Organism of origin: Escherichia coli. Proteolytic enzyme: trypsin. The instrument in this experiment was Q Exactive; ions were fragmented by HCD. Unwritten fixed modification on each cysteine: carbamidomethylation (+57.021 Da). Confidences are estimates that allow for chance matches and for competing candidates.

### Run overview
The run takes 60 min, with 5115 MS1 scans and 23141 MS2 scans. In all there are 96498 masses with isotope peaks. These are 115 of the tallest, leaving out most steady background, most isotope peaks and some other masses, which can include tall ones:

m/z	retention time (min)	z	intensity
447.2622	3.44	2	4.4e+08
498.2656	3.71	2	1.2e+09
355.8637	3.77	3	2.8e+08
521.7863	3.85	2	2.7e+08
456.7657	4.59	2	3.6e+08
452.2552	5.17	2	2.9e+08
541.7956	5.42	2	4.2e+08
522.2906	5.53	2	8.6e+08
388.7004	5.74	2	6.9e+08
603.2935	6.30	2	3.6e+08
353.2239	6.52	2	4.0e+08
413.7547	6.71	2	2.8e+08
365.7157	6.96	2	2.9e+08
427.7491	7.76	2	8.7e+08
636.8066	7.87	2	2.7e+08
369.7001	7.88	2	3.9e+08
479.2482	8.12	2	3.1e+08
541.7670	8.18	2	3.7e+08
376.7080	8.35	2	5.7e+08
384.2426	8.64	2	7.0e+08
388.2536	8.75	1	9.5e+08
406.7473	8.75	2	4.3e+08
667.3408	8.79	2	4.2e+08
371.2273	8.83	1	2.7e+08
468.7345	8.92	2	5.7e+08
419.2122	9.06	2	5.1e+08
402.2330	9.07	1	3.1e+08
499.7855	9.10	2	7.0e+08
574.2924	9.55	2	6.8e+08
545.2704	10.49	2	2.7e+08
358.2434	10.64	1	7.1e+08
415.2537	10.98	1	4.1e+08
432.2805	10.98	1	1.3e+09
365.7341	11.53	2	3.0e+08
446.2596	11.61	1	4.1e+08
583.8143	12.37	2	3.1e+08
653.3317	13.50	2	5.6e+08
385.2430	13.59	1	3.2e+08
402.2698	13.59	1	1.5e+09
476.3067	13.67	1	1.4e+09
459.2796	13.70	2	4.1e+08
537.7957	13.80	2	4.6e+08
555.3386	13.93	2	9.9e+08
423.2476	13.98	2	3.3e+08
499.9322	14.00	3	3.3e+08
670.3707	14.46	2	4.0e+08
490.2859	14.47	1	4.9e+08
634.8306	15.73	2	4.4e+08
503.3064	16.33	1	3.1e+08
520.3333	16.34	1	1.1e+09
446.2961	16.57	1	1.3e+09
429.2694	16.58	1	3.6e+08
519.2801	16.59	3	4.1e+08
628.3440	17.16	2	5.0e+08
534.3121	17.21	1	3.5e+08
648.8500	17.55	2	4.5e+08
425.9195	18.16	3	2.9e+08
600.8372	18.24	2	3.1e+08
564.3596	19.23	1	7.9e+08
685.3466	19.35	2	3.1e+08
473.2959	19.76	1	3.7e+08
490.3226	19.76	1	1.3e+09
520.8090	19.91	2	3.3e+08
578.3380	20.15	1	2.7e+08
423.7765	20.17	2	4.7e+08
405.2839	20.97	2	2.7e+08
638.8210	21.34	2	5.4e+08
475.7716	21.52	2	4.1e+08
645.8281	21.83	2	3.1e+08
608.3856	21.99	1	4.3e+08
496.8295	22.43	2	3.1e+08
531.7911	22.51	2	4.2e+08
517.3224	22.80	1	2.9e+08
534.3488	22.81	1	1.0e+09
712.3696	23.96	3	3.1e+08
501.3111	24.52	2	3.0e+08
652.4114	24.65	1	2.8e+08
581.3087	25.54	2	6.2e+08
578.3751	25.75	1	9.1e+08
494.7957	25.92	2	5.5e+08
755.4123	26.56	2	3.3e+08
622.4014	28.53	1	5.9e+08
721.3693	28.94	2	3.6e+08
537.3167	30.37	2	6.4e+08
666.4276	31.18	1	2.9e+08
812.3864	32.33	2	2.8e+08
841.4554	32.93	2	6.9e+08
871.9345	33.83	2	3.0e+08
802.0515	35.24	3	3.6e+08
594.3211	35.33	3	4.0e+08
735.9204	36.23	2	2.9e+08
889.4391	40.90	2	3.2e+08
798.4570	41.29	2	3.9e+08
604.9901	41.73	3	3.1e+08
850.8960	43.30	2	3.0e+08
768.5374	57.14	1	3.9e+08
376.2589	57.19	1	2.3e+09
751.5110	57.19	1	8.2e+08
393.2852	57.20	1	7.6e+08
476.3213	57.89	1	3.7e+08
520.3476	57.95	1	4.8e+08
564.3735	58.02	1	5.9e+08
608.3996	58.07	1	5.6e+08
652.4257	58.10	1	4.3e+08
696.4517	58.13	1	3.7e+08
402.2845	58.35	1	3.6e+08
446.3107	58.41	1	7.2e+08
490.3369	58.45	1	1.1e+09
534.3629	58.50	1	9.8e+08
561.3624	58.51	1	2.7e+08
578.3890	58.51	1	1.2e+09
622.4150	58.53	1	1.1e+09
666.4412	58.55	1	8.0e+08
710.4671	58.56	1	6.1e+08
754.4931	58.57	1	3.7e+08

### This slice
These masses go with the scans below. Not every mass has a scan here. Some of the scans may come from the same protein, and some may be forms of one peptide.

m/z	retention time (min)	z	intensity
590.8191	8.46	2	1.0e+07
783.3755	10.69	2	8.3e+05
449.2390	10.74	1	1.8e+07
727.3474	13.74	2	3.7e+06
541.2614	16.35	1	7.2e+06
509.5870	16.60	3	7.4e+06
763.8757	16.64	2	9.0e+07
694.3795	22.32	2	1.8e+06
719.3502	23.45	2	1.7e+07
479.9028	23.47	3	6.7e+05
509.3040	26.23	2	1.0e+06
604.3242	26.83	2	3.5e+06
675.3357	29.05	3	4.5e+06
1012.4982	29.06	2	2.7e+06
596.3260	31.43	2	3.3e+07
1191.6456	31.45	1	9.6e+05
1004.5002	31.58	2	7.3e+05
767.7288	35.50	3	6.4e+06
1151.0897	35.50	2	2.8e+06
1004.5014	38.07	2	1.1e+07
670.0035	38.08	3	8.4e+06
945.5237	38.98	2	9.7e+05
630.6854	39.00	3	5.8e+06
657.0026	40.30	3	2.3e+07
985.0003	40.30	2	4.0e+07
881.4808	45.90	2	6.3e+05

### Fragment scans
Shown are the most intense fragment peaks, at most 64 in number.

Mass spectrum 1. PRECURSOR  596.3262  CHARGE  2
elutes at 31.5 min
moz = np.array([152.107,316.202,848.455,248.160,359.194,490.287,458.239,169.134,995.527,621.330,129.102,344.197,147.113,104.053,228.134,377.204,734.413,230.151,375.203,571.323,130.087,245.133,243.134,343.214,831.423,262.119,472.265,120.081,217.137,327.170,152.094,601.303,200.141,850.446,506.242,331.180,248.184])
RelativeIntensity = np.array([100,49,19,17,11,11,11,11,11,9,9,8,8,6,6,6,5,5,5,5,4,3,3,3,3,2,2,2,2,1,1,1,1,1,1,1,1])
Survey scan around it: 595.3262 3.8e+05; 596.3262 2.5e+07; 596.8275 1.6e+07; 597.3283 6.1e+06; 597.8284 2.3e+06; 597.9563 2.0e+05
Best hit: K[Crotonyl]FNLMLETK, high, 99%
From: Dihydrolipoyl dehydrogenase (lpdA, P0A9P2)
Explained peaks: 104.05 immonium M | 120.08 immonium F | 129.10 y_1-H2O | 130.09 y_1-NH3 | 147.11 y_1 | 169.13 a_1 | 200.14 internal NL-CO | 217.14 internal LM-CO | 228.13 internal NL | 230.15 y_2-H2O | 243.13 internal LE | 245.13 internal LM | 248.16 y_2 | 262.12 internal FN | 316.20 a_2 | 327.17 b_2-NH3 | 344.20 b_2 | 359.19 y_3-H2O | 375.20 internal FNL | 377.20 y_3 | 458.24 b_3 | 490.29 y_4 | 506.24 internal FNLM | 571.32 b_4 | 621.33 y_5 | 734.41 y_6 | 831.42 y_7-NH3 | 848.46 y_7 | 995.53 y_8

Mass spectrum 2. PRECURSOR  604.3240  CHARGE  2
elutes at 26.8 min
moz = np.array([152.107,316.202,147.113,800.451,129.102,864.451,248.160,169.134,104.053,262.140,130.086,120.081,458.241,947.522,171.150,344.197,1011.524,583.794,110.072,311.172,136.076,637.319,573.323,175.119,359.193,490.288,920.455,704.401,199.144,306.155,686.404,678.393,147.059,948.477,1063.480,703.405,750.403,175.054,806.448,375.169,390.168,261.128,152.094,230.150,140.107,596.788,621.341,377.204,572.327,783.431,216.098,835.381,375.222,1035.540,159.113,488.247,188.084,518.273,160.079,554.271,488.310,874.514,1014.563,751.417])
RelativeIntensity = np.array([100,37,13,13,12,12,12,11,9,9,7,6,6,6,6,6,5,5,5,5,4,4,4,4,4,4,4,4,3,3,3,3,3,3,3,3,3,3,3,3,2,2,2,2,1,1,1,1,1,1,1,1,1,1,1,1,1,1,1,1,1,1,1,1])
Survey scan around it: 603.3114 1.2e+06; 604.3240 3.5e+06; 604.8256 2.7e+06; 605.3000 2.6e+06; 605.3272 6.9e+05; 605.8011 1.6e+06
Compared with scan 1, the neutral mass is about 16.00 Da heavier. Shared peaks include scan 1's b_2, b_3, y_1, y_2, y_3 and y_4. Shifted by that mass: scan 1's y_5 to 637.32, y_6 to 750.40, y_7 to 864.45, y_8 to 1011.52.
Best hit: K[Crotonyl]FNLM[Oxidation]LETK, high, 99%
From: Dihydrolipoyl dehydrogenase (lpdA, P0A9P2)
Explained peaks: 104.05 immonium M | 120.08 immonium F | 129.10 y_1-H2O | 130.09 y_1-NH3 | 147.11 y_1 | 169.13 a_1 | 230.15 y_2-H2O | 248.16 y_2 | 316.20 a_2 | 344.20 b_2 | 359.19 y_3-H2O | 375.17 internal NLM[Oxidation] | 377.20 y_3 | 390.17 internal M[Oxidation]LE | 458.24 b_3 | 490.29 y_4 | 572.33 parent-CH4SO^2 | 573.32 y_5-CH4SO | 637.32 y_5 | 686.40 y_6-CH4SO | 750.40 y_6 | 800.45 y_7-CH4SO | 864.45 y_7 | 947.52 y_8-CH4SO | 1011.52 y_8

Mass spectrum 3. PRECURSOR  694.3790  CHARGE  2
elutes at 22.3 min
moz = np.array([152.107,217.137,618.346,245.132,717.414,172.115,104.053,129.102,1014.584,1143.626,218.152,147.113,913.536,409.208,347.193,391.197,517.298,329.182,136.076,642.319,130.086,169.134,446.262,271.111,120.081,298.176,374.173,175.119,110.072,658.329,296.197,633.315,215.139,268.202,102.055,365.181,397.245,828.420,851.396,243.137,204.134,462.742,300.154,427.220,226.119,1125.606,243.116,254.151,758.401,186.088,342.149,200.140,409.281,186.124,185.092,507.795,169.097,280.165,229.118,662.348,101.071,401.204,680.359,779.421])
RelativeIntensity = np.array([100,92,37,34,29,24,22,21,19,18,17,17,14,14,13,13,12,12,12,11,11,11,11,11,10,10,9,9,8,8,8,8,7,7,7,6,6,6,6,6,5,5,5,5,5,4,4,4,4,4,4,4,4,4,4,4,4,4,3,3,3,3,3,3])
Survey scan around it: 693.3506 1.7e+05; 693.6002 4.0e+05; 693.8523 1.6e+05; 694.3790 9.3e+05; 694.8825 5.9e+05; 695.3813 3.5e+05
Best hit: MLETK[Crotonyl]VTAVEAK, fairly high, 90%
From: Dihydrolipoyl dehydrogenase (lpdA, P0A9P2)
Explained peaks: 102.06 immonium E | 104.05 immonium M | 129.10 y_1-H2O | 130.09 y_1-NH3 | 147.11 y_1 | 200.14 y_2-H2O | 217.14 a_2 | 218.15 y_2 | 229.12 internal VE | 245.13 b_2 | 268.20 internal K[Crotonyl]V-CO | 280.17 internal TK[Crotonyl]-H2O | 296.20 internal K[Crotonyl]V | 298.18 internal TK[Crotonyl] | 300.15 internal AVE | 329.18 y_3-H2O | 347.19 y_3 | 374.17 b_3 | 397.25 internal TK[Crotonyl]V | 401.20 internal TAVE | 409.21 internal ETK[Crotonyl]-H2O | 427.22 internal ETK[Crotonyl] | 446.26 y_4 | 462.74 b_8-H2O^2 | 507.80 y_9^2 | 517.30 y_5 | 618.35 y_6 | 717.41 y_7 | 913.54 y_8 | 1014.58 y_9 | 1125.61 y_10-H2O | 1143.63 y_10

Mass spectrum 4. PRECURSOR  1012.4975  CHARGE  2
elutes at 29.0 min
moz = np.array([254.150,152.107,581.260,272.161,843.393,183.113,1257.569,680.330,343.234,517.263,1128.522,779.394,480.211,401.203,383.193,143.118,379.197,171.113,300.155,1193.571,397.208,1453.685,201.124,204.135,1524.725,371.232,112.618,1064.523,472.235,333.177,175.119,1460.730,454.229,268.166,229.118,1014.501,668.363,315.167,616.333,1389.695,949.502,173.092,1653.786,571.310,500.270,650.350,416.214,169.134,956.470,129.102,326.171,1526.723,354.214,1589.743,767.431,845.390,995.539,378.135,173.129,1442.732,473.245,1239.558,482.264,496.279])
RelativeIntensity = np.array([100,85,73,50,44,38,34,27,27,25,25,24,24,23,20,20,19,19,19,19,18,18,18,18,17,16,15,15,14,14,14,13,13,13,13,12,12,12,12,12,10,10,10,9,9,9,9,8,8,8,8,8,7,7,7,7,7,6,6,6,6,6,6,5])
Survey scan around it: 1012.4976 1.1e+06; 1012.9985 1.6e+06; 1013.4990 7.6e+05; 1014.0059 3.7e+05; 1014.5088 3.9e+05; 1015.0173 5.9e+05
Best hit: VTAVEAK[Crotonyl]EDGIYVTM[Oxidation]EGK, high, 99%
From: Dihydrolipoyl dehydrogenase (lpdA, P0A9P2)
Explained peaks: 129.10 y_1-H2O | 143.12 internal AV-CO | 171.11 internal AV | 173.09 internal TA | 173.13 a_2 | 183.11 b_2-H2O | 201.12 b_2 | 204.14 y_2 | 229.12 internal VE | 254.15 b_3-H2O | 268.17 internal AK[Crotonyl] | 272.16 b_3 | 300.16 internal AVE | 315.17 y_3-H2O | 326.17 internal K[Crotonyl]E | 333.18 y_3 | 343.23 a_4 | 371.23 b_4 | 378.14 internal TM[Oxidation]E | 379.20 internal EAK[Crotonyl]-H2O | 397.21 internal EAK[Crotonyl] | 401.20 internal TAVE | 416.21 y_4-CH4SO | 480.21 y_4 | 482.26 b_5-H2O | 496.28 internal VEAK[Crotonyl] | 500.27 b_5 | 517.26 y_5-CH4SO | 571.31 b_6 | 581.26 y_5 | 616.33 y_6-CH4SO | 680.33 y_6 | 767.43 b_7 | 779.39 y_7-CH4SO | 843.39 y_7 | 949.50 y_9-CH4SO | 956.47 y_8 | 1064.52 y_10-CH4SO | 1128.52 y_10 | 1193.57 y_11-CH4SO | 1239.56 y_11-H2O | 1257.57 y_11 | 1389.70 y_12-CH4SO | 1453.69 y_12 | 1460.73 y_13-CH4SO | 1524.73 y_13

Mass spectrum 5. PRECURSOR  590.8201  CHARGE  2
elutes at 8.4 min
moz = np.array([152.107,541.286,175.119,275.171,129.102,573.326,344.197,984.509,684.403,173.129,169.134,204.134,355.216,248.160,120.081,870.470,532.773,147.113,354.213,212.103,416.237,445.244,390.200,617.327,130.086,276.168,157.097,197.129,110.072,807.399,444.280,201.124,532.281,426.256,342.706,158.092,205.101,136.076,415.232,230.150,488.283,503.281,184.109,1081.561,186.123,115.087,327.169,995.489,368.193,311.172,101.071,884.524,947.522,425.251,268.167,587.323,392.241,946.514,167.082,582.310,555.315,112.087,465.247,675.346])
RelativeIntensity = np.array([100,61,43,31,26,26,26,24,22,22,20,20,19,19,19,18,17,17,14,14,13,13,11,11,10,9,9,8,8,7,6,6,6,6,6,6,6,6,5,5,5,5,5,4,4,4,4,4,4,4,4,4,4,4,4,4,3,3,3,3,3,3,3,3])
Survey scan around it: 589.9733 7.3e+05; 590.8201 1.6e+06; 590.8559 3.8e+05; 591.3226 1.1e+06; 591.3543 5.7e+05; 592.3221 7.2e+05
Best hit: VPNGK[Crotonyl]NLDAGK, high, 99%
From: Dihydrolipoyl dehydrogenase (lpdA, P0A9P2)
Explained peaks: 129.10 y_1-H2O | 130.09 y_1-NH3 | 147.11 y_1 | 169.13 a_2 | 186.12 y_2-H2O | 197.13 b_2 | 204.13 y_2 | 275.17 y_3 | 311.17 b_3 | 368.19 b_4 | 390.20 y_4 | 465.25 internal PNGK[Crotonyl] | 503.28 y_5 | 532.28 y_10-H2O^2 | 532.77 y_10-NH3^2 | 541.29 y_10^2 | 582.31 parent-NH3^2 | 617.33 y_6 | 870.47 y_8 | 984.51 y_9 | 1081.56 y_10

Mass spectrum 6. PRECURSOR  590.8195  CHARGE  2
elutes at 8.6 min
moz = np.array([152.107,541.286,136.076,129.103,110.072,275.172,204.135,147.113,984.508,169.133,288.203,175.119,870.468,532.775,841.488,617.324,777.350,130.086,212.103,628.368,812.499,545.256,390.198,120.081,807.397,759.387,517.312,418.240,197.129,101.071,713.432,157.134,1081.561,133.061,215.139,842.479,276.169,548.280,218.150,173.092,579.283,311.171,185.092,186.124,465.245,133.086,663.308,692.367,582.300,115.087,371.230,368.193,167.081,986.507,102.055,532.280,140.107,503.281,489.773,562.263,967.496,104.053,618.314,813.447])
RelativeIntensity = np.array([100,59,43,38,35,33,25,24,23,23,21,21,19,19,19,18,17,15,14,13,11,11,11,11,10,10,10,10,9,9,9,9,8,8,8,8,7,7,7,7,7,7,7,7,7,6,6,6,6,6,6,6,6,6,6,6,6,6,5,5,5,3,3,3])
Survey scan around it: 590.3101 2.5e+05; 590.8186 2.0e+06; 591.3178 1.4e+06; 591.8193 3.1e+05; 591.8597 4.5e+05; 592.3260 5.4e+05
The same precursor as scan 5 and at about the same time. Shared peaks include scan 5's y_3, y_4, y_5, y_6, y_8, y_9, y_10 and y_10^2.
Best hit: VPNGK[Crotonyl]NLDAGK, high, 99%
From: Dihydrolipoyl dehydrogenase (lpdA, P0A9P2)
Explained peaks: 129.10 y_1-H2O | 130.09 y_1-NH3 | 147.11 y_1 | 169.13 a_2 | 186.12 y_2-H2O | 197.13 b_2 | 204.14 y_2 | 275.17 y_3 | 311.17 b_3 | 368.19 b_4 | 390.20 y_4 | 465.25 internal PNGK[Crotonyl] | 503.28 y_5 | 532.28 y_10-H2O^2 | 532.78 y_10-NH3^2 | 541.29 y_10^2 | 582.30 parent-NH3^2 | 617.32 y_6 | 692.37 internal PNGK[Crotonyl]NL | 813.45 y_7 | 870.47 y_8 | 984.51 y_9 | 1081.56 y_10

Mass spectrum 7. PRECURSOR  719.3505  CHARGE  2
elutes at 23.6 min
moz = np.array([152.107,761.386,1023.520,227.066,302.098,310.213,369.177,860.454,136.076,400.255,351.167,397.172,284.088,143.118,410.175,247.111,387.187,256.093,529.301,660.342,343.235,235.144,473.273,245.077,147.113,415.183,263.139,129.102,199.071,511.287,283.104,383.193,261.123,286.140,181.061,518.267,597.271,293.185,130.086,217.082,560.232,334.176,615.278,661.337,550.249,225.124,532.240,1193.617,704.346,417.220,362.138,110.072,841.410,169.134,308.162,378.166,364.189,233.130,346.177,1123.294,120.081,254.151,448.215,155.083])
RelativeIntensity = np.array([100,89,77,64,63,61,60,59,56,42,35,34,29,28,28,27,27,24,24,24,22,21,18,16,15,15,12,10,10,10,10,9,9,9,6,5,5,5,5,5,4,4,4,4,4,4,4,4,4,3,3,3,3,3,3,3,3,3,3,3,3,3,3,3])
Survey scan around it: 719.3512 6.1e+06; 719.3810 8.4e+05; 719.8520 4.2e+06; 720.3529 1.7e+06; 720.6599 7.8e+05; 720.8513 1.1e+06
Best hit: EDGIYVTMEGK[Crotonyl]K, high, 99%
From: Dihydrolipoyl dehydrogenase (lpdA, P0A9P2)
Explained peaks: 129.10 y_1-H2O | 130.09 y_1-NH3 | 136.08 immonium Y | 147.11 y_1 | 217.08 a_2 | 227.07 b_2-H2O | 235.14 internal YV-CO | 245.08 b_2 | 254.15 internal GK[Crotonyl] | 263.14 internal YV | 284.09 b_3-H2O | 286.14 internal DGI | 302.10 b_3 | 334.18 internal GIY | 343.24 y_2 | 346.18 internal YVT-H2O | 362.14 internal TME | 364.19 internal YVT | 383.19 internal EGK[Crotonyl] | 387.19 a_4 | 397.17 b_4-H2O | 400.26 y_3 | 415.18 b_4 | 511.29 y_4-H2O | 529.30 y_4 | 560.23 b_5-H2O | 660.34 y_5 | 761.39 y_6 | 860.45 y_7 | 1023.52 y_8 | 1193.62 y_10

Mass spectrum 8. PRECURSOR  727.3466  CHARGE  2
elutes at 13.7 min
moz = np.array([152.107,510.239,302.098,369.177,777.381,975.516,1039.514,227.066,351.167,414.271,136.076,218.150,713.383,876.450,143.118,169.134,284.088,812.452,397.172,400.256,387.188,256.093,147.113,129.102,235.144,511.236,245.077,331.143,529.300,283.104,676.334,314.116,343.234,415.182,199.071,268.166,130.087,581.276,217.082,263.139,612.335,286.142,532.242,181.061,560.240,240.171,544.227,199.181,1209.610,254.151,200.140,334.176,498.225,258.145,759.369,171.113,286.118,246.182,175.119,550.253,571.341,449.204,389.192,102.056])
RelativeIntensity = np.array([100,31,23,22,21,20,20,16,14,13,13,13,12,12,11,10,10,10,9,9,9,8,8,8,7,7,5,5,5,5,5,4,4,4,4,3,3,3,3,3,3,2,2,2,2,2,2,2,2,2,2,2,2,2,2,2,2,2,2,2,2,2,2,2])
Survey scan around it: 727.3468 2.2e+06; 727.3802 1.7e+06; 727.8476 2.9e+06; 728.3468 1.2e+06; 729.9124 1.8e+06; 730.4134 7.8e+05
Compared with scan 7, this peptide measures about 15.99 Da heavier. Shared peaks include that scan's b_2, b_3, b_4, y_1, y_2, y_3 and y_4. Moved by the same mass: that scan's y_5 to 676.33, y_6 to 777.38, y_7 to 876.45, y_8 to 1039.51, y_10 to 1209.61.
Best hit: EDGIYVTM[Oxidation]EGK[Crotonyl]K, high, 99%
From: Dihydrolipoyl dehydrogenase (lpdA, P0A9P2)
Explained peaks: 102.06 a_1 | 129.10 y_1-H2O | 130.09 y_1-NH3 | 136.08 immonium Y | 147.11 y_1 | 217.08 a_2 | 227.07 b_2-H2O | 245.08 b_2 | 284.09 b_3-H2O | 286.14 internal DGI | 302.10 b_3 | 334.18 internal GIY | 343.23 y_2 | 387.19 a_4 | 389.19 y_6^2 | 397.17 b_4-H2O | 400.26 y_3 | 415.18 b_4 | 449.20 internal DGIY | 529.30 y_4 | 560.24 b_5-H2O | 612.34 y_5-CH4SO | 676.33 y_5 | 713.38 y_6-CH4SO | 759.37 y_6-H2O | 777.38 y_6 | 812.45 y_7-CH4SO | 876.45 y_7 | 975.52 y_8-CH4SO | 1039.51 y_8 | 1209.61 y_10

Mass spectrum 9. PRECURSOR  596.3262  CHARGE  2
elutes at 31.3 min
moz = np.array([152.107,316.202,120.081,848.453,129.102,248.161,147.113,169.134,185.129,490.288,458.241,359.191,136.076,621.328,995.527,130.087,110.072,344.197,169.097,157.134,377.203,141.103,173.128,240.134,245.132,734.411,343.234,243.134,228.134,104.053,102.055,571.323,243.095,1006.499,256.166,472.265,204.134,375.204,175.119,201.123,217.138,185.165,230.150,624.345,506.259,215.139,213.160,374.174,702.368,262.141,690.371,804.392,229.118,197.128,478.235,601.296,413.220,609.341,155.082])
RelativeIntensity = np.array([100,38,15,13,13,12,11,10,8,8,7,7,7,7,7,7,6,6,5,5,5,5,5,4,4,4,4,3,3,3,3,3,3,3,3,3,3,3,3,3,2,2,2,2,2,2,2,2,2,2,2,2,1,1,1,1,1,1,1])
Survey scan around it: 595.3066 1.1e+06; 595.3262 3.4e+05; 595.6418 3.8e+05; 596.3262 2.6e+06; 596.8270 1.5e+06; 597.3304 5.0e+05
Same precursor as scan 1 and at about the same time. Shared peaks include that scan's y_1, y_2, y_3, y_4, y_5, y_6, y_7 and y_8.
Best hit: K[Crotonyl]FNLMLETK, high, 99%
From: Dihydrolipoyl dehydrogenase (lpdA, P0A9P2)
Explained peaks: 102.06 immonium E | 104.05 immonium M | 120.08 immonium F | 129.10 y_1-H2O | 130.09 y_1-NH3 | 147.11 y_1 | 169.13 a_1 | 215.14 internal LE-CO | 217.14 internal LM-CO | 228.13 internal NL | 230.15 y_2-H2O | 243.13 internal LE | 245.13 internal LM | 248.16 y_2 | 316.20 a_2 | 344.20 b_2 | 359.19 y_3-H2O | 374.17 internal MLE | 375.20 internal FNL | 377.20 y_3 | 458.24 b_3 | 490.29 y_4 | 571.32 b_4 | 621.33 y_5 | 702.37 b_5 | 734.41 y_6 | 848.45 y_7 | 995.53 y_8

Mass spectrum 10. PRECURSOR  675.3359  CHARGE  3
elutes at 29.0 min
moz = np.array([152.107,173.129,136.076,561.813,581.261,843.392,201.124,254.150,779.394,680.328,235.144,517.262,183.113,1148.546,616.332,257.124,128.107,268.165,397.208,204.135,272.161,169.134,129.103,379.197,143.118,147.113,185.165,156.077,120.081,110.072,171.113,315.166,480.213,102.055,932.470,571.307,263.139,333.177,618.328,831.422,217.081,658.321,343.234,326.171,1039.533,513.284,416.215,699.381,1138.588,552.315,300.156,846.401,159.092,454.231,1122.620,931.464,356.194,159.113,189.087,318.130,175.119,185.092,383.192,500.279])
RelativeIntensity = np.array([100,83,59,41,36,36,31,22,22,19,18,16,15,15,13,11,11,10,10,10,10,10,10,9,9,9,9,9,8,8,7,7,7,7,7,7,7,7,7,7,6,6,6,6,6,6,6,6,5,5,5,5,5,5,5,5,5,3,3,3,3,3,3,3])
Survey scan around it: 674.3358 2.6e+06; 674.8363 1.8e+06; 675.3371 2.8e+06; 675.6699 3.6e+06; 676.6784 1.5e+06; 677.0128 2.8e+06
Same neutral mass as scan 4, in a different charge state and at about the same time. Shared peaks include scan 4's b_3, b_6, y_2, y_3, y_4, y_5, y_6 and y_7.
Best hit: VTAVEAK[Crotonyl]EDGIYVTM[Oxidation]EGK, high, 99%
From: Dihydrolipoyl dehydrogenase (lpdA, P0A9P2)
Explained peaks: 102.06 immonium E | 129.10 y_1-H2O | 136.08 immonium Y | 143.12 internal AV-CO | 147.11 y_1 | 171.11 internal AV | 173.13 a_2 | 183.11 b_2-H2O | 201.12 b_2 | 204.14 y_2 | 235.14 internal YV-CO | 254.15 b_3-H2O | 263.14 internal YV | 268.17 internal AK[Crotonyl] | 272.16 b_3 | 300.16 internal AVE | 315.17 y_3-H2O | 326.17 internal K[Crotonyl]E | 333.18 y_3 | 379.20 internal EAK[Crotonyl]-H2O | 397.21 internal EAK[Crotonyl] | 416.22 y_4-CH4SO | 480.21 y_4 | 517.26 y_5-CH4SO | 571.31 b_6 | 581.26 y_5 | 616.33 y_6-CH4SO | 680.33 y_6 | 779.39 y_7-CH4SO | 843.39 y_7

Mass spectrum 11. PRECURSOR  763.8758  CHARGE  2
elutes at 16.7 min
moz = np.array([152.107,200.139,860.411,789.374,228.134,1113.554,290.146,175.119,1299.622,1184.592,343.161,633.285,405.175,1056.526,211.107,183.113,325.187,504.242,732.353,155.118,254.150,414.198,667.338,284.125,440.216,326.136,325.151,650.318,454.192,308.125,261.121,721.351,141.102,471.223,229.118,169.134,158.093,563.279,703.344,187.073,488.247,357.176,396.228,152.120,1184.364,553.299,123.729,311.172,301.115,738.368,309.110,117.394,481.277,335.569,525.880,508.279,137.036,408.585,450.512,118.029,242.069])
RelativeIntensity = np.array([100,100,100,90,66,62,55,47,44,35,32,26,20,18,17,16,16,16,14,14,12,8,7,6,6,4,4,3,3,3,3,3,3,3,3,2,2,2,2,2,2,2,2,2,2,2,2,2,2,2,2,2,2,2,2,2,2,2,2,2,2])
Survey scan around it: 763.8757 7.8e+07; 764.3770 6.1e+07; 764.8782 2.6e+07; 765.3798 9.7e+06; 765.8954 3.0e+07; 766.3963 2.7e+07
Best hit: NLDAGK[Crotonyl]AGVEVDDR, high, 99%
From: Dihydrolipoyl dehydrogenase (lpdA, P0A9P2)
Explained peaks: 158.09 y_1-NH3 | 175.12 y_1 | 187.07 internal DA | 200.14 a_2 | 211.11 b_2-NH3 | 228.13 b_2 | 229.12 internal LD | 254.15 internal GK[Crotonyl] | 290.15 y_2 | 325.15 b_3-H2O | 325.19 internal AGK[Crotonyl] | 326.14 b_3-NH3 | 343.16 b_3 | 357.18 internal LDAG | 405.18 y_3 | 414.20 b_4 | 440.22 internal DAGK[Crotonyl] | 454.19 b_5-NH3 | 471.22 b_5 | 504.24 y_4 | 633.29 y_5 | 650.32 y_12^2 | 667.34 b_6 | 721.35 b_7-NH3 | 732.35 y_6 | 789.37 y_7 | 860.41 y_8 | 1056.53 y_9 | 1113.55 y_10 | 1184.59 y_11 | 1299.62 y_12

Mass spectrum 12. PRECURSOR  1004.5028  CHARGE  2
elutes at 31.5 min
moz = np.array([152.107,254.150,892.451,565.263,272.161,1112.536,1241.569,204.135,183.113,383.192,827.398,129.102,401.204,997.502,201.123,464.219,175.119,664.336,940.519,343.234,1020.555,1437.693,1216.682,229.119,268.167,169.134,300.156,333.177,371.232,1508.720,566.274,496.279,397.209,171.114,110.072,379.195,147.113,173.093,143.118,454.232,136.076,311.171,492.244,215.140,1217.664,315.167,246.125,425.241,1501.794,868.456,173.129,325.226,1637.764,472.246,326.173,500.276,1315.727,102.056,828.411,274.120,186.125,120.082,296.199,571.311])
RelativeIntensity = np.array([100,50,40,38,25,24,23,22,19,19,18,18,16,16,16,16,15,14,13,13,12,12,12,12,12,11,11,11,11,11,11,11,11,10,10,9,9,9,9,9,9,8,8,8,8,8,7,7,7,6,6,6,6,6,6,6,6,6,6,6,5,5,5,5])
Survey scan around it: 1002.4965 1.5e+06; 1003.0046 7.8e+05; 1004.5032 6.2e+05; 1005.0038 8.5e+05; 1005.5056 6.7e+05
Relative to scan 4, the neutral mass is about 15.99 Da lighter. The peaks in common include that scan's b_2, b_3, b_4, b_5, b_6, y_2 and y_3. Shifted by that mass: scan 4's y_4 to 464.22, y_5 to 565.26, y_6 to 664.34, y_7 to 827.40, y_10 to 1112.54.
Best hit: VTAVEAK[Crotonyl]EDGIYVTMEGK, high, 99%
From: Dihydrolipoyl dehydrogenase (lpdA, P0A9P2)
Explained peaks: 102.06 immonium E | 129.10 y_1-H2O | 136.08 immonium Y | 143.12 internal AV-CO | 147.11 y_1 | 171.11 internal AV | 173.09 internal TA | 173.13 a_2 | 183.11 b_2-H2O | 186.13 y_2-H2O | 201.12 b_2 | 204.14 y_2 | 229.12 internal VE | 254.15 b_3-H2O | 268.17 internal AK[Crotonyl] | 272.16 b_3 | 300.16 internal AVE | 315.17 y_3-H2O | 326.17 internal K[Crotonyl]E | 333.18 y_3 | 343.23 a_4 | 371.23 b_4 | 379.20 internal EAK[Crotonyl]-H2O | 397.21 internal EAK[Crotonyl] | 401.20 internal TAVE | 464.22 y_4 | 496.28 internal VEAK[Crotonyl] | 500.28 b_5 | 565.26 y_5 | 571.31 b_6 | 664.34 y_6 | 827.40 y_7 | 997.50 y_9 | 1112.54 y_10 | 1241.57 y_11 | 1437.69 y_12 | 1508.72 y_13 | 1637.76 y_14

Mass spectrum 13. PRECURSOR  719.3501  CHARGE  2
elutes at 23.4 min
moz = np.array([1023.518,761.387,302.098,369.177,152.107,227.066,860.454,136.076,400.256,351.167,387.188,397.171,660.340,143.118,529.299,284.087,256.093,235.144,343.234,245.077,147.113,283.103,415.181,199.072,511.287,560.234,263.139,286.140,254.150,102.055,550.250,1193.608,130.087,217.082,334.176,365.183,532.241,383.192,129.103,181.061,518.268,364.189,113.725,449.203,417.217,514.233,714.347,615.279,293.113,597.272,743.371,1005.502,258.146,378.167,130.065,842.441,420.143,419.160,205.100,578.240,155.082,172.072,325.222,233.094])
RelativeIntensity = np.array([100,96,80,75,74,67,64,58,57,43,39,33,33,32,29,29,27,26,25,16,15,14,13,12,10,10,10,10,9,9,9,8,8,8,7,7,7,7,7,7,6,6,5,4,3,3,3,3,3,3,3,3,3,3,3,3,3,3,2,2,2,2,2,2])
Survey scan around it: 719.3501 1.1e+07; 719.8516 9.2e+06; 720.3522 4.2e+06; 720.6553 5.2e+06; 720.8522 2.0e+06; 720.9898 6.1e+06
Same precursor as scan 7 and at about the same time. The peaks in common include scan 7's y_1, y_2, y_3, y_4, y_5, y_6, y_7 and y_8.
Best hit: EDGIYVTMEGK[Crotonyl]K, high, 99%
From: Dihydrolipoyl dehydrogenase (lpdA, P0A9P2)
Explained peaks: 102.06 a_1 | 129.10 y_1-H2O | 130.09 y_1-NH3 | 136.08 immonium Y | 147.11 y_1 | 205.10 internal TM-CO | 217.08 a_2 | 227.07 b_2-H2O | 233.09 internal TM | 235.14 internal YV-CO | 245.08 b_2 | 254.15 internal GK[Crotonyl] | 263.14 internal YV | 284.09 b_3-H2O | 286.14 internal DGI | 302.10 b_3 | 325.22 y_2-H2O | 334.18 internal GIY | 343.23 y_2 | 364.19 internal YVT | 365.18 internal EGK[Crotonyl]-H2O | 383.19 internal EGK[Crotonyl] | 387.19 a_4 | 397.17 b_4-H2O | 400.26 y_3 | 415.18 b_4 | 419.16 internal TMEG | 449.20 internal DGIY | 511.29 y_4-H2O | 514.23 internal MEGK[Crotonyl] | 529.30 y_4 | 550.25 a_5 | 560.23 b_5-H2O | 578.24 b_5 | 660.34 y_5 | 743.37 y_6-H2O | 761.39 y_6 | 842.44 y_7-H2O | 860.45 y_7 | 1005.50 y_8-H2O | 1023.52 y_8

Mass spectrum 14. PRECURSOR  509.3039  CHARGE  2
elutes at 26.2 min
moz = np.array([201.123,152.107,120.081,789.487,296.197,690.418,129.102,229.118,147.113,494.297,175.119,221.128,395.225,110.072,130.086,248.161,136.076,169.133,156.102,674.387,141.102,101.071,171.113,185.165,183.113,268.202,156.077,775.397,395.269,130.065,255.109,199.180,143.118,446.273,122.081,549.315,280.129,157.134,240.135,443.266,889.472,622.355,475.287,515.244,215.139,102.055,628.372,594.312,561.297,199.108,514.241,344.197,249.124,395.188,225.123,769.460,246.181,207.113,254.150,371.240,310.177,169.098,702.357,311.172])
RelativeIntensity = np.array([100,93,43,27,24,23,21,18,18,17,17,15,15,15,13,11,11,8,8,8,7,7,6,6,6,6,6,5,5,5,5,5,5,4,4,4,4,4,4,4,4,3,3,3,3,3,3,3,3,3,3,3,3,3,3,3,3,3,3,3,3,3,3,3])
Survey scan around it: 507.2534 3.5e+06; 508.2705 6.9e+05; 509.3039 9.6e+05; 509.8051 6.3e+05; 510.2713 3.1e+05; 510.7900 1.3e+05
Best hit: DIVK[Crotonyl]VFTK, high, 99%
From: Dihydrolipoyl dehydrogenase (lpdA, P0A9P2)
Explained peaks: 120.08 immonium F | 129.10 y_1-H2O | 130.09 y_1-NH3 | 147.11 y_1 | 201.12 a_2 | 221.13 internal FT-CO | 229.12 b_2 | 248.16 y_2 | 249.12 internal FT | 268.20 internal VK[Crotonyl]-CO | 296.20 internal VK[Crotonyl] | 310.18 b_3-H2O | 395.23 y_3 | 443.27 internal K[Crotonyl]VF | 494.30 y_4 | 690.42 y_5 | 789.49 y_6

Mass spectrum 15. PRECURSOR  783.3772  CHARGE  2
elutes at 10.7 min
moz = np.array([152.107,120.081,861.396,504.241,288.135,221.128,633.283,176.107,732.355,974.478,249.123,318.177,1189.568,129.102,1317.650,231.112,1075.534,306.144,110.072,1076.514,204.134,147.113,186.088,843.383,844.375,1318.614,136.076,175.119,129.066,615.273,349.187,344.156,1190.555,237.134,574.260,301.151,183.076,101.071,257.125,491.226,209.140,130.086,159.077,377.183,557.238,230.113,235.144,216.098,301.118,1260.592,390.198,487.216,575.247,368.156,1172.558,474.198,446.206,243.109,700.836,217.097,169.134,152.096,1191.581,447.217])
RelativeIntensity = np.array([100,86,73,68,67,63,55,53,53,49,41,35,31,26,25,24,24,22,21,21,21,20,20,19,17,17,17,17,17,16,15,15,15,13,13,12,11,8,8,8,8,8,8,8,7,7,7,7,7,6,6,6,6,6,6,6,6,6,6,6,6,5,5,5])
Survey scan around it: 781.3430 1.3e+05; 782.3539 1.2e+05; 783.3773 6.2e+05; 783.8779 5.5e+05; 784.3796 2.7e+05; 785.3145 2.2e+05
Best hit: FTGANTLEVEGENGK, high, 99%
From: Dihydrolipoyl dehydrogenase (lpdA, P0A9P2)
Explained peaks: 101.07 internal GA-CO | 120.08 immonium F | 129.07 internal GA | 129.10 y_1-H2O | 130.09 y_1-NH3 | 147.11 y_1 | 159.08 internal TG | 186.09 internal AN | 204.13 y_2 | 216.10 internal NT | 221.13 a_2 | 230.11 internal TGA | 231.11 b_2-H2O | 243.11 internal GAN | 249.12 b_2 | 288.14 b_3-H2O | 301.15 y_3-NH3 | 306.14 b_3 | 318.18 y_3 | 344.16 internal TGAN | 349.19 a_4 | 377.18 b_4 | 447.22 y_4 | 474.20 b_5-NH3 | 487.22 y_5-NH3 | 491.23 b_5 | 504.24 y_5 | 574.26 b_6-H2O | 575.25 b_6-NH3 | 615.27 y_6-H2O | 633.28 y_6 | 700.84 y_14-H2O^2 | 732.36 y_7 | 843.38 y_8-H2O | 844.38 y_8-NH3 | 861.40 y_8 | 974.48 y_9 | 1075.53 y_10 | 1189.57 y_11

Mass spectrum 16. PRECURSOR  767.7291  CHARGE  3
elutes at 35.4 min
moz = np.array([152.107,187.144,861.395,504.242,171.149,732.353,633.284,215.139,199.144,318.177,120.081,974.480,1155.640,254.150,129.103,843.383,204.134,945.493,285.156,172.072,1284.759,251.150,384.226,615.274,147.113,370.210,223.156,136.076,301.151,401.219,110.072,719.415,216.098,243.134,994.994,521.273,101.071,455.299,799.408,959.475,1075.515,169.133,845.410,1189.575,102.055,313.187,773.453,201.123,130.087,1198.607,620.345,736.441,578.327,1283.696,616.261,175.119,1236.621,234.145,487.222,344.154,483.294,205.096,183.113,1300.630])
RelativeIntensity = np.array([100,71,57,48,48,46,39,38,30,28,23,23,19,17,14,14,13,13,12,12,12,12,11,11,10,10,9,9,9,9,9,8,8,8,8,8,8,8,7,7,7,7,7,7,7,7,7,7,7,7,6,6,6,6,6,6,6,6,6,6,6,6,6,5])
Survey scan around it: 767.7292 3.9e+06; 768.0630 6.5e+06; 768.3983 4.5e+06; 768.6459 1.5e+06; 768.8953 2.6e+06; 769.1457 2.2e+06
Relative to scan 15, the neutral mass is about 735.43 Da heavier. The peaks in common include scan 15's y_2, y_3, y_5, y_6, y_7, y_8, y_9 and y_11.
Best hit: VVNGLGK[Crotonyl]FTGANTLEVEGENGK, high, 99%
From: Dihydrolipoyl dehydrogenase (lpdA, P0A9P2)
Explained peaks: 102.06 immonium E | 120.08 immonium F | 129.10 y_1-H2O | 130.09 y_1-NH3 | 147.11 y_1 | 171.15 a_2 | 172.07 internal NG | 187.14 internal TL-CO | 199.14 b_2 | 204.13 y_2 | 215.14 internal TL | 216.10 internal NT | 243.13 internal LE | 254.15 internal GK[Crotonyl] | 285.16 internal NGL | 301.15 y_3-NH3 | 313.19 b_3 | 318.18 y_3 | 344.15 internal TGAN | 370.21 b_4 | 384.23 internal VNGL | 401.22 internal GK[Crotonyl]F | 455.30 a_5 | 483.29 b_5 | 504.24 y_5 | 615.27 y_6-H2O | 616.26 y_6-NH3 | 633.28 y_6 | 719.42 b_7-NH3 | 732.35 y_7 | 736.44 b_7 | 843.38 y_8-H2O | 861.40 y_8 | 974.48 y_9 | 994.99 y_19^2 | 1189.58 y_11

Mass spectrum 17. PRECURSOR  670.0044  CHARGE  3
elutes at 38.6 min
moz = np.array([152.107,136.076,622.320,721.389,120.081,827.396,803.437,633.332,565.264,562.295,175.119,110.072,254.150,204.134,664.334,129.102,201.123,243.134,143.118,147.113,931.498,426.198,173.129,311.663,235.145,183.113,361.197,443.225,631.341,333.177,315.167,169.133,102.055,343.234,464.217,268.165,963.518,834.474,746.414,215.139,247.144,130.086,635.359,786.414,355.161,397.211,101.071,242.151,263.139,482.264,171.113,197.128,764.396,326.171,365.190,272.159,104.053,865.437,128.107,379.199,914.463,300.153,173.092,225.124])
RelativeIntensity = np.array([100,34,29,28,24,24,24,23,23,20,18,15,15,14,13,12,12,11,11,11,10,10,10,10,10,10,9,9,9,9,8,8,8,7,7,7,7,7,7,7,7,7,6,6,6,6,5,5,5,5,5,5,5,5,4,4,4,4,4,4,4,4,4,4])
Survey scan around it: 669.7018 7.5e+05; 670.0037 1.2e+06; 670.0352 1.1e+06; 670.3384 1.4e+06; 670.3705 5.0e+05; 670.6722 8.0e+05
Same neutral mass as scan 12, in a different charge state, but 7 min later. Shared peaks include scan 12's b_3, y_1, y_2, y_3, y_4, y_5, y_6 and y_7.
Best hit: VTAVEAK[Crotonyl]EDGIYVTMEGK, high, 99%
From: Dihydrolipoyl dehydrogenase (lpdA, P0A9P2)
Explained peaks: 102.06 immonium E | 104.05 immonium M | 129.10 y_1-H2O | 130.09 y_1-NH3 | 136.08 immonium Y | 147.11 y_1 | 173.13 a_2 | 183.11 b_2-H2O | 201.12 b_2 | 204.13 y_2 | 254.15 b_3-H2O | 272.16 b_3 | 300.15 internal AVE | 315.17 y_3-H2O | 333.18 y_3 | 379.20 internal EAK[Crotonyl]-H2O | 397.21 internal EAK[Crotonyl] | 464.22 y_4 | 482.26 b_5-H2O | 565.26 y_5 | 664.33 y_6 | 827.40 y_7

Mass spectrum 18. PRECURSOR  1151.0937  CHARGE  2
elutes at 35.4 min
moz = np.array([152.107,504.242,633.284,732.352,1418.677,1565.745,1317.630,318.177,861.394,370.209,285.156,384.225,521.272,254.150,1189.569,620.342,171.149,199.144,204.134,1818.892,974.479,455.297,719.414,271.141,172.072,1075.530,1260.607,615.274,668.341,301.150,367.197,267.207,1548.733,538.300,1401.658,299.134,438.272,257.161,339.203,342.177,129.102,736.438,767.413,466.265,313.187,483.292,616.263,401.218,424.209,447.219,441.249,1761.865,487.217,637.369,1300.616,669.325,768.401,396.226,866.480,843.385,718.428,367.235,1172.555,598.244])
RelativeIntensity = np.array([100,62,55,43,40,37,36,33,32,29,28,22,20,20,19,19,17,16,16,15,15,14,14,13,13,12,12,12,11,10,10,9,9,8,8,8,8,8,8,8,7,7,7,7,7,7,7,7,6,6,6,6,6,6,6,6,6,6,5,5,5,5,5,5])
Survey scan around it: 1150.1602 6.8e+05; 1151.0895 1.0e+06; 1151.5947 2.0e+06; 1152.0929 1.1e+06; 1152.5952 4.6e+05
The same neutral mass as scan 16, in a different charge state and at about the same time. The peaks in common include scan 16's y_2, y_3, y_5, y_6, y_7, y_8, y_9 and y_11.
Best hit: VVNGLGK[Crotonyl]FTGANTLEVEGENGK, high, 99%
From: Dihydrolipoyl dehydrogenase (lpdA, P0A9P2)
Explained peaks: 129.10 y_1-H2O | 171.15 a_2 | 172.07 internal NG | 199.14 b_2 | 204.13 y_2 | 254.15 internal GK[Crotonyl] | 271.14 internal VNG | 285.16 internal NGL | 301.15 y_3-NH3 | 313.19 b_3 | 318.18 y_3 | 342.18 internal NGLG | 367.24 internal LGK[Crotonyl] | 370.21 b_4 | 384.23 internal VNGL | 401.22 internal GK[Crotonyl]F | 447.22 y_4 | 455.30 a_5 | 466.27 b_5-NH3 | 483.29 b_5 | 487.22 y_5-NH3 | 504.24 y_5 | 615.27 y_6-H2O | 616.26 y_6-NH3 | 633.28 y_6 | 718.43 b_7-H2O | 719.41 b_7-NH3 | 732.35 y_7 | 736.44 b_7 | 843.39 y_8-H2O | 861.39 y_8 | 866.48 b_8-NH3 | 974.48 y_9 | 1075.53 y_10 | 1189.57 y_11 | 1260.61 y_12 | 1317.63 y_13 | 1401.66 y_14-NH3 | 1418.68 y_14 | 1565.75 y_15 | 1761.87 y_16 | 1818.89 y_17

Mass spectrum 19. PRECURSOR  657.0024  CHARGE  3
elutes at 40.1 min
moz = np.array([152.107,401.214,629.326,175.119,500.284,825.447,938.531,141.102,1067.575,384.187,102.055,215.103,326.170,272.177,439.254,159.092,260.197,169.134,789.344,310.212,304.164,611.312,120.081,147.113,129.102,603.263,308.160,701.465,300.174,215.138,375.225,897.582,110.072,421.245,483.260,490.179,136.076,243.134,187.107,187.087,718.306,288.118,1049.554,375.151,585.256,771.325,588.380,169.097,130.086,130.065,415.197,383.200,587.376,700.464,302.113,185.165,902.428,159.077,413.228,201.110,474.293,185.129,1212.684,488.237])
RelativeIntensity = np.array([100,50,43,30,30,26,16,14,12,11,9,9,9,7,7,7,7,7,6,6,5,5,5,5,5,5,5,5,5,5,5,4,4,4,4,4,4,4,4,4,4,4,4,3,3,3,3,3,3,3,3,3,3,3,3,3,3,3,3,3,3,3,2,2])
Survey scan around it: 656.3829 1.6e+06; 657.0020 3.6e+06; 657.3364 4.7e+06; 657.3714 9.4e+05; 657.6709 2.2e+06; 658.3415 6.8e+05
Best hit: IWDSTDALELK[Crotonyl]EVPER, high, 99%
From: Dihydrolipoyl dehydrogenase (lpdA, P0A9P2)
Explained peaks: 102.06 immonium E | 159.09 immonium W | 175.12 y_1 | 185.13 internal AL | 201.11 y_3^2 | 215.14 internal LE-CO | 243.13 internal LE | 272.18 a_2 | 288.12 internal TDA | 300.17 b_2 | 302.11 internal WD | 304.16 y_2 | 308.16 internal K[Crotonyl]E-H2O | 310.21 internal LK[Crotonyl] | 326.17 internal K[Crotonyl]E | 375.15 internal STDA | 384.19 y_3-NH3 | 401.21 y_3 | 413.23 y_6^2 | 415.20 b_3 | 421.25 internal ELK[Crotonyl]-H2O | 439.25 internal ELK[Crotonyl] | 483.26 y_4-NH3 | 500.28 y_4 | 611.31 y_5-H2O | 629.33 y_5 | 718.31 b_6 | 771.33 b_7-H2O | 789.34 b_7 | 825.45 y_6 | 902.43 b_8 | 938.53 y_7 | 1067.58 y_8

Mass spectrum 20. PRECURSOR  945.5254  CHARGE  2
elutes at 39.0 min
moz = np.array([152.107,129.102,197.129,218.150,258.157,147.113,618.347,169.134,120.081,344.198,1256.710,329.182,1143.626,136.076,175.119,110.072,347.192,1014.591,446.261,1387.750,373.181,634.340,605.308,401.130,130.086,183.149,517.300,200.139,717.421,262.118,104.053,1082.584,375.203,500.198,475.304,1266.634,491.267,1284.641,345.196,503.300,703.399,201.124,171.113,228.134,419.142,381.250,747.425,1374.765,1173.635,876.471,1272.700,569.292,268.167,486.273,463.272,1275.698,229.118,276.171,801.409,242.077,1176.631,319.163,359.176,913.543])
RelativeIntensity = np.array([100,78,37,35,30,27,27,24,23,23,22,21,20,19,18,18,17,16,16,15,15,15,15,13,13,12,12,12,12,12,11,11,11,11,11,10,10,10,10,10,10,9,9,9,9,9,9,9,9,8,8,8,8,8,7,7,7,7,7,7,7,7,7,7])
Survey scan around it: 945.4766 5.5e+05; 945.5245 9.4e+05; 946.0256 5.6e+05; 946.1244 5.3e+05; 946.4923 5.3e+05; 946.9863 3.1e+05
Relative to scan 3, the neutral mass is about 502.29 Da heavier. Shared peaks include that scan's y_3, y_4, y_5, y_6, y_7, y_8, y_9 and y_10. Shifted by that mass: that scan's b_2 to 747.43 (b_6 here), b_3 to 876.47 (b_7 here).
Best hit: KFNLMLETK[Crotonyl]VTAVEAK, high, 99%
From: Dihydrolipoyl dehydrogenase (lpdA, P0A9P2)
Explained peaks: 104.05 immonium M | 120.08 immonium F | 129.10 y_1-H2O | 130.09 y_1-NH3 | 147.11 y_1 | 171.11 internal AV | 200.14 y_2-H2O | 201.12 y_2-NH3 | 218.15 y_2 | 228.13 internal NL | 229.12 internal VE | 258.16 b_2-H2O | 262.12 internal FN | 276.17 b_2 | 329.18 y_3-H2O | 347.19 y_3 | 359.18 internal NLM | 375.20 internal FNL | 446.26 y_4 | 475.30 a_4 | 486.27 b_4-NH3 | 503.30 b_4 | 517.30 y_5 | 618.35 y_6 | 634.34 b_5 | 717.42 y_7 | 747.43 b_6 | 876.47 b_7 | 913.54 y_8 | 1014.59 y_9 | 1143.63 y_10 | 1173.64 b_9 | 1256.71 y_11 | 1272.70 b_10 | 1387.75 y_12

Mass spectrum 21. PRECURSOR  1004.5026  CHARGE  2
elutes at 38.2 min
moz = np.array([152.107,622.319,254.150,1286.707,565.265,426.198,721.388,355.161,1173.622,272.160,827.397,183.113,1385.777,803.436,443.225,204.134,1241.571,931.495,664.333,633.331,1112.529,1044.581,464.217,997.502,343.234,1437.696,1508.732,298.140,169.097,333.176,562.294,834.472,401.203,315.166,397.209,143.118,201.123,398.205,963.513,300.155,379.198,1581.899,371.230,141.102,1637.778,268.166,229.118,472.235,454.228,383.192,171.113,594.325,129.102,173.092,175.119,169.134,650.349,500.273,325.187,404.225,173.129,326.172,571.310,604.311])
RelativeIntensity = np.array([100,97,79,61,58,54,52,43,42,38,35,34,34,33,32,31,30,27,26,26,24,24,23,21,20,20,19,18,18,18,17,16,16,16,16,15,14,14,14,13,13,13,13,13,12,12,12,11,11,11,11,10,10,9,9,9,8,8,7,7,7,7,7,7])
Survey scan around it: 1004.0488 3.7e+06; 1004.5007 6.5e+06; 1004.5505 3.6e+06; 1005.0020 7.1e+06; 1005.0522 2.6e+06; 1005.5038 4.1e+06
The same precursor as scan 12, but 7 min later. Shared peaks include that scan's y_6, y_7, y_9, y_10, y_11, y_12, y_13 and y_14.
Best hit: VTAVEAK[Crotonyl]EDGIYVTMEGK, high, 99%
From: Dihydrolipoyl dehydrogenase (lpdA, P0A9P2)
Explained peaks: 129.10 y_1-H2O | 173.13 a_2 | 183.11 b_2-H2O | 201.12 b_2 | 204.13 y_2 | 254.15 b_3-H2O | 272.16 b_3 | 300.16 internal AVE | 315.17 y_3-H2O | 333.18 y_3 | 343.23 a_4 | 371.23 b_4 | 379.20 internal EAK[Crotonyl]-H2O | 397.21 internal EAK[Crotonyl] | 401.20 internal TAVE | 464.22 y_4 | 500.27 b_5 | 565.27 y_5 | 571.31 b_6 | 664.33 y_6 | 827.40 y_7 | 997.50 y_9 | 1112.53 y_10 | 1241.57 y_11 | 1437.70 y_12 | 1508.73 y_13 | 1637.78 y_14

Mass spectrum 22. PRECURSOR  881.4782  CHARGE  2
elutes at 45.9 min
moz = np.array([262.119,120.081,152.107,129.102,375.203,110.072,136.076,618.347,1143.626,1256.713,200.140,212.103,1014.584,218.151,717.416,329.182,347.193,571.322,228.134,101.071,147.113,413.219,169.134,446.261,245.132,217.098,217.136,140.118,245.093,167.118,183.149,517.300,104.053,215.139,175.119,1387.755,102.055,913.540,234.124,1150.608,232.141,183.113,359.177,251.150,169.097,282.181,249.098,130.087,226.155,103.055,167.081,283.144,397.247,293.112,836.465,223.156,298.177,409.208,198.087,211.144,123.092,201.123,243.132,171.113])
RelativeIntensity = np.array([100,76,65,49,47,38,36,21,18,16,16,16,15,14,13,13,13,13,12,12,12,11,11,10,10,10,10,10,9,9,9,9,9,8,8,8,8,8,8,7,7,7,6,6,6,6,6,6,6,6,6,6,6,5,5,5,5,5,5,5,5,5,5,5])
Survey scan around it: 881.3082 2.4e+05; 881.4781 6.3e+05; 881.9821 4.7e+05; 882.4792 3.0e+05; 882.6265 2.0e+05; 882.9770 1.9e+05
Compared with scan 20, the neutral mass is about 128.09 Da lighter. Shared peaks include that scan's y_5, y_6, y_7, y_8, y_9, y_10, y_11 and y_12. Moved by the same mass: scan 20's b_4 to 375.20 (b_3 here).
Best hit: FNLMLETK[Crotonyl]VTAVEAK, high, 99%
From: Dihydrolipoyl dehydrogenase (lpdA, P0A9P2)
Explained peaks: 102.06 immonium E | 104.05 immonium M | 120.08 immonium F | 129.10 y_1-H2O | 130.09 y_1-NH3 | 147.11 y_1 | 171.11 internal AV | 200.14 y_2-H2O | 201.12 y_2-NH3 | 215.14 internal LE-CO | 217.14 internal LM-CO | 218.15 y_2 | 228.13 internal NL | 234.12 a_2 | 243.13 internal LE | 245.09 b_2-NH3 | 245.13 internal LM | 262.12 b_2 | 298.18 internal TK[Crotonyl] | 329.18 y_3-H2O | 347.19 y_3 | 359.18 internal NLM | 375.20 b_3 | 397.25 internal TK[Crotonyl]V | 446.26 y_4 | 517.30 y_5 | 618.35 y_6 | 717.42 y_7 | 913.54 y_8 | 1014.58 y_9 | 1143.63 y_10 | 1256.71 y_11 | 1387.76 y_12

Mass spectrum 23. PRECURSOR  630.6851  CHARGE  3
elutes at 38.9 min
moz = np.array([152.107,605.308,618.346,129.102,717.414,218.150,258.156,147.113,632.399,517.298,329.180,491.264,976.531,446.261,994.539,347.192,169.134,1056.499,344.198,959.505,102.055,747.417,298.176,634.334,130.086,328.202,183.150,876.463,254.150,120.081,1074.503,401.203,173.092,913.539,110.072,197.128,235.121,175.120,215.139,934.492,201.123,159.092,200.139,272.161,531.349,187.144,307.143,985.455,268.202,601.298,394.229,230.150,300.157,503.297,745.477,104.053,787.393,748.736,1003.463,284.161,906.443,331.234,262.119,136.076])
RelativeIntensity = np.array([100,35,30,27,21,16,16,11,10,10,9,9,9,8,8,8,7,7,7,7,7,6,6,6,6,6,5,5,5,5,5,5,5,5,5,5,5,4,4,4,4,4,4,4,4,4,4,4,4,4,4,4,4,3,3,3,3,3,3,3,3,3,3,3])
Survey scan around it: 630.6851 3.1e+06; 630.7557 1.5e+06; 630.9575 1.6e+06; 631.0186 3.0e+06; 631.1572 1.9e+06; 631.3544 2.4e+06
Same neutral mass as scan 20, at another charge and at about the same time. Shared peaks include that scan's y_1, y_2, y_3, y_4, y_5, y_6, y_7 and y_8.
Best hit: KFNLMLETK[Crotonyl]VTAVEAK, high, 99%
From: Dihydrolipoyl dehydrogenase (lpdA, P0A9P2)
Explained peaks: 102.06 immonium E | 104.05 immonium M | 120.08 immonium F | 129.10 y_1-H2O | 130.09 y_1-NH3 | 147.11 y_1 | 200.14 y_2-H2O | 201.12 y_2-NH3 | 218.15 y_2 | 254.15 internal VTA-H2O | 272.16 internal VTA | 300.16 internal AVE | 329.18 y_3-H2O | 347.19 y_3 | 401.20 internal TAVE | 446.26 y_4 | 503.30 b_4 | 517.30 y_5 | 618.35 y_6 | 634.33 b_5 | 717.41 y_7 | 747.42 b_6 | 876.46 b_7 | 913.54 y_8 | 959.51 b_8-H2O

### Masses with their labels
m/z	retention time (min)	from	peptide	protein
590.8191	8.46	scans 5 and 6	VPNGK[Crotonyl]NLDAGK	lpdA
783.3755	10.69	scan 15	FTGANTLEVEGENGK	lpdA
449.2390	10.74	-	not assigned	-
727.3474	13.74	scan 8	EDGIYVTM[Oxidation]EGK[Crotonyl]K	lpdA
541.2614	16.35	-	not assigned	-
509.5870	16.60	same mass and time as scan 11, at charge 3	NLDAGK[Crotonyl]AGVEVDDR	lpdA
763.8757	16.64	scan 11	NLDAGK[Crotonyl]AGVEVDDR	lpdA
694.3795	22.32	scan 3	MLETK[Crotonyl]VTAVEAK	lpdA
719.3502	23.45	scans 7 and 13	EDGIYVTMEGK[Crotonyl]K	lpdA
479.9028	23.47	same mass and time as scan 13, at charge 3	EDGIYVTMEGK[Crotonyl]K	lpdA
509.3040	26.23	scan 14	DIVK[Crotonyl]VFTK	lpdA
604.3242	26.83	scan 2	K[Crotonyl]FNLM[Oxidation]LETK	lpdA
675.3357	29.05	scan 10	VTAVEAK[Crotonyl]EDGIYVTM[Oxidation]EGK	lpdA
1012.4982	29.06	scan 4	VTAVEAK[Crotonyl]EDGIYVTM[Oxidation]EGK	lpdA
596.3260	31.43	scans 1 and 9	K[Crotonyl]FNLMLETK	lpdA
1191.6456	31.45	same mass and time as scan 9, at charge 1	K[Crotonyl]FNLMLETK	lpdA
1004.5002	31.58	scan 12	VTAVEAK[Crotonyl]EDGIYVTMEGK	lpdA
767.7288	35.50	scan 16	VVNGLGK[Crotonyl]FTGANTLEVEGENGK	lpdA
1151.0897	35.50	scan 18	VVNGLGK[Crotonyl]FTGANTLEVEGENGK	lpdA
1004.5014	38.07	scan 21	VTAVEAK[Crotonyl]EDGIYVTMEGK	lpdA
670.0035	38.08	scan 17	VTAVEAK[Crotonyl]EDGIYVTMEGK	lpdA
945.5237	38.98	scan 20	KFNLMLETK[Crotonyl]VTAVEAK	lpdA
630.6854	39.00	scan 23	KFNLMLETK[Crotonyl]VTAVEAK	lpdA
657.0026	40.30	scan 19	IWDSTDALELK[Crotonyl]EVPER	lpdA
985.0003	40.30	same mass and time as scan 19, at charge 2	IWDSTDALELK[Crotonyl]EVPER	lpdA
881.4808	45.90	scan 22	FNLMLETK[Crotonyl]VTAVEAK	lpdA

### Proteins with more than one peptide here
- Scans 1, 2, 3, 4, 5, 6, 7, 8, 9, 10, 11, 12, 13, 14, 15, 16, 17, 18, 19, 20, 21, 22 and 23: 12 peptides of Dihydrolipoyl dehydrogenase (lpdA, P0A9P2). These scans cover residues 112-133, 162-177, 217-224, 229-256 and 274-292 of its 474 residues.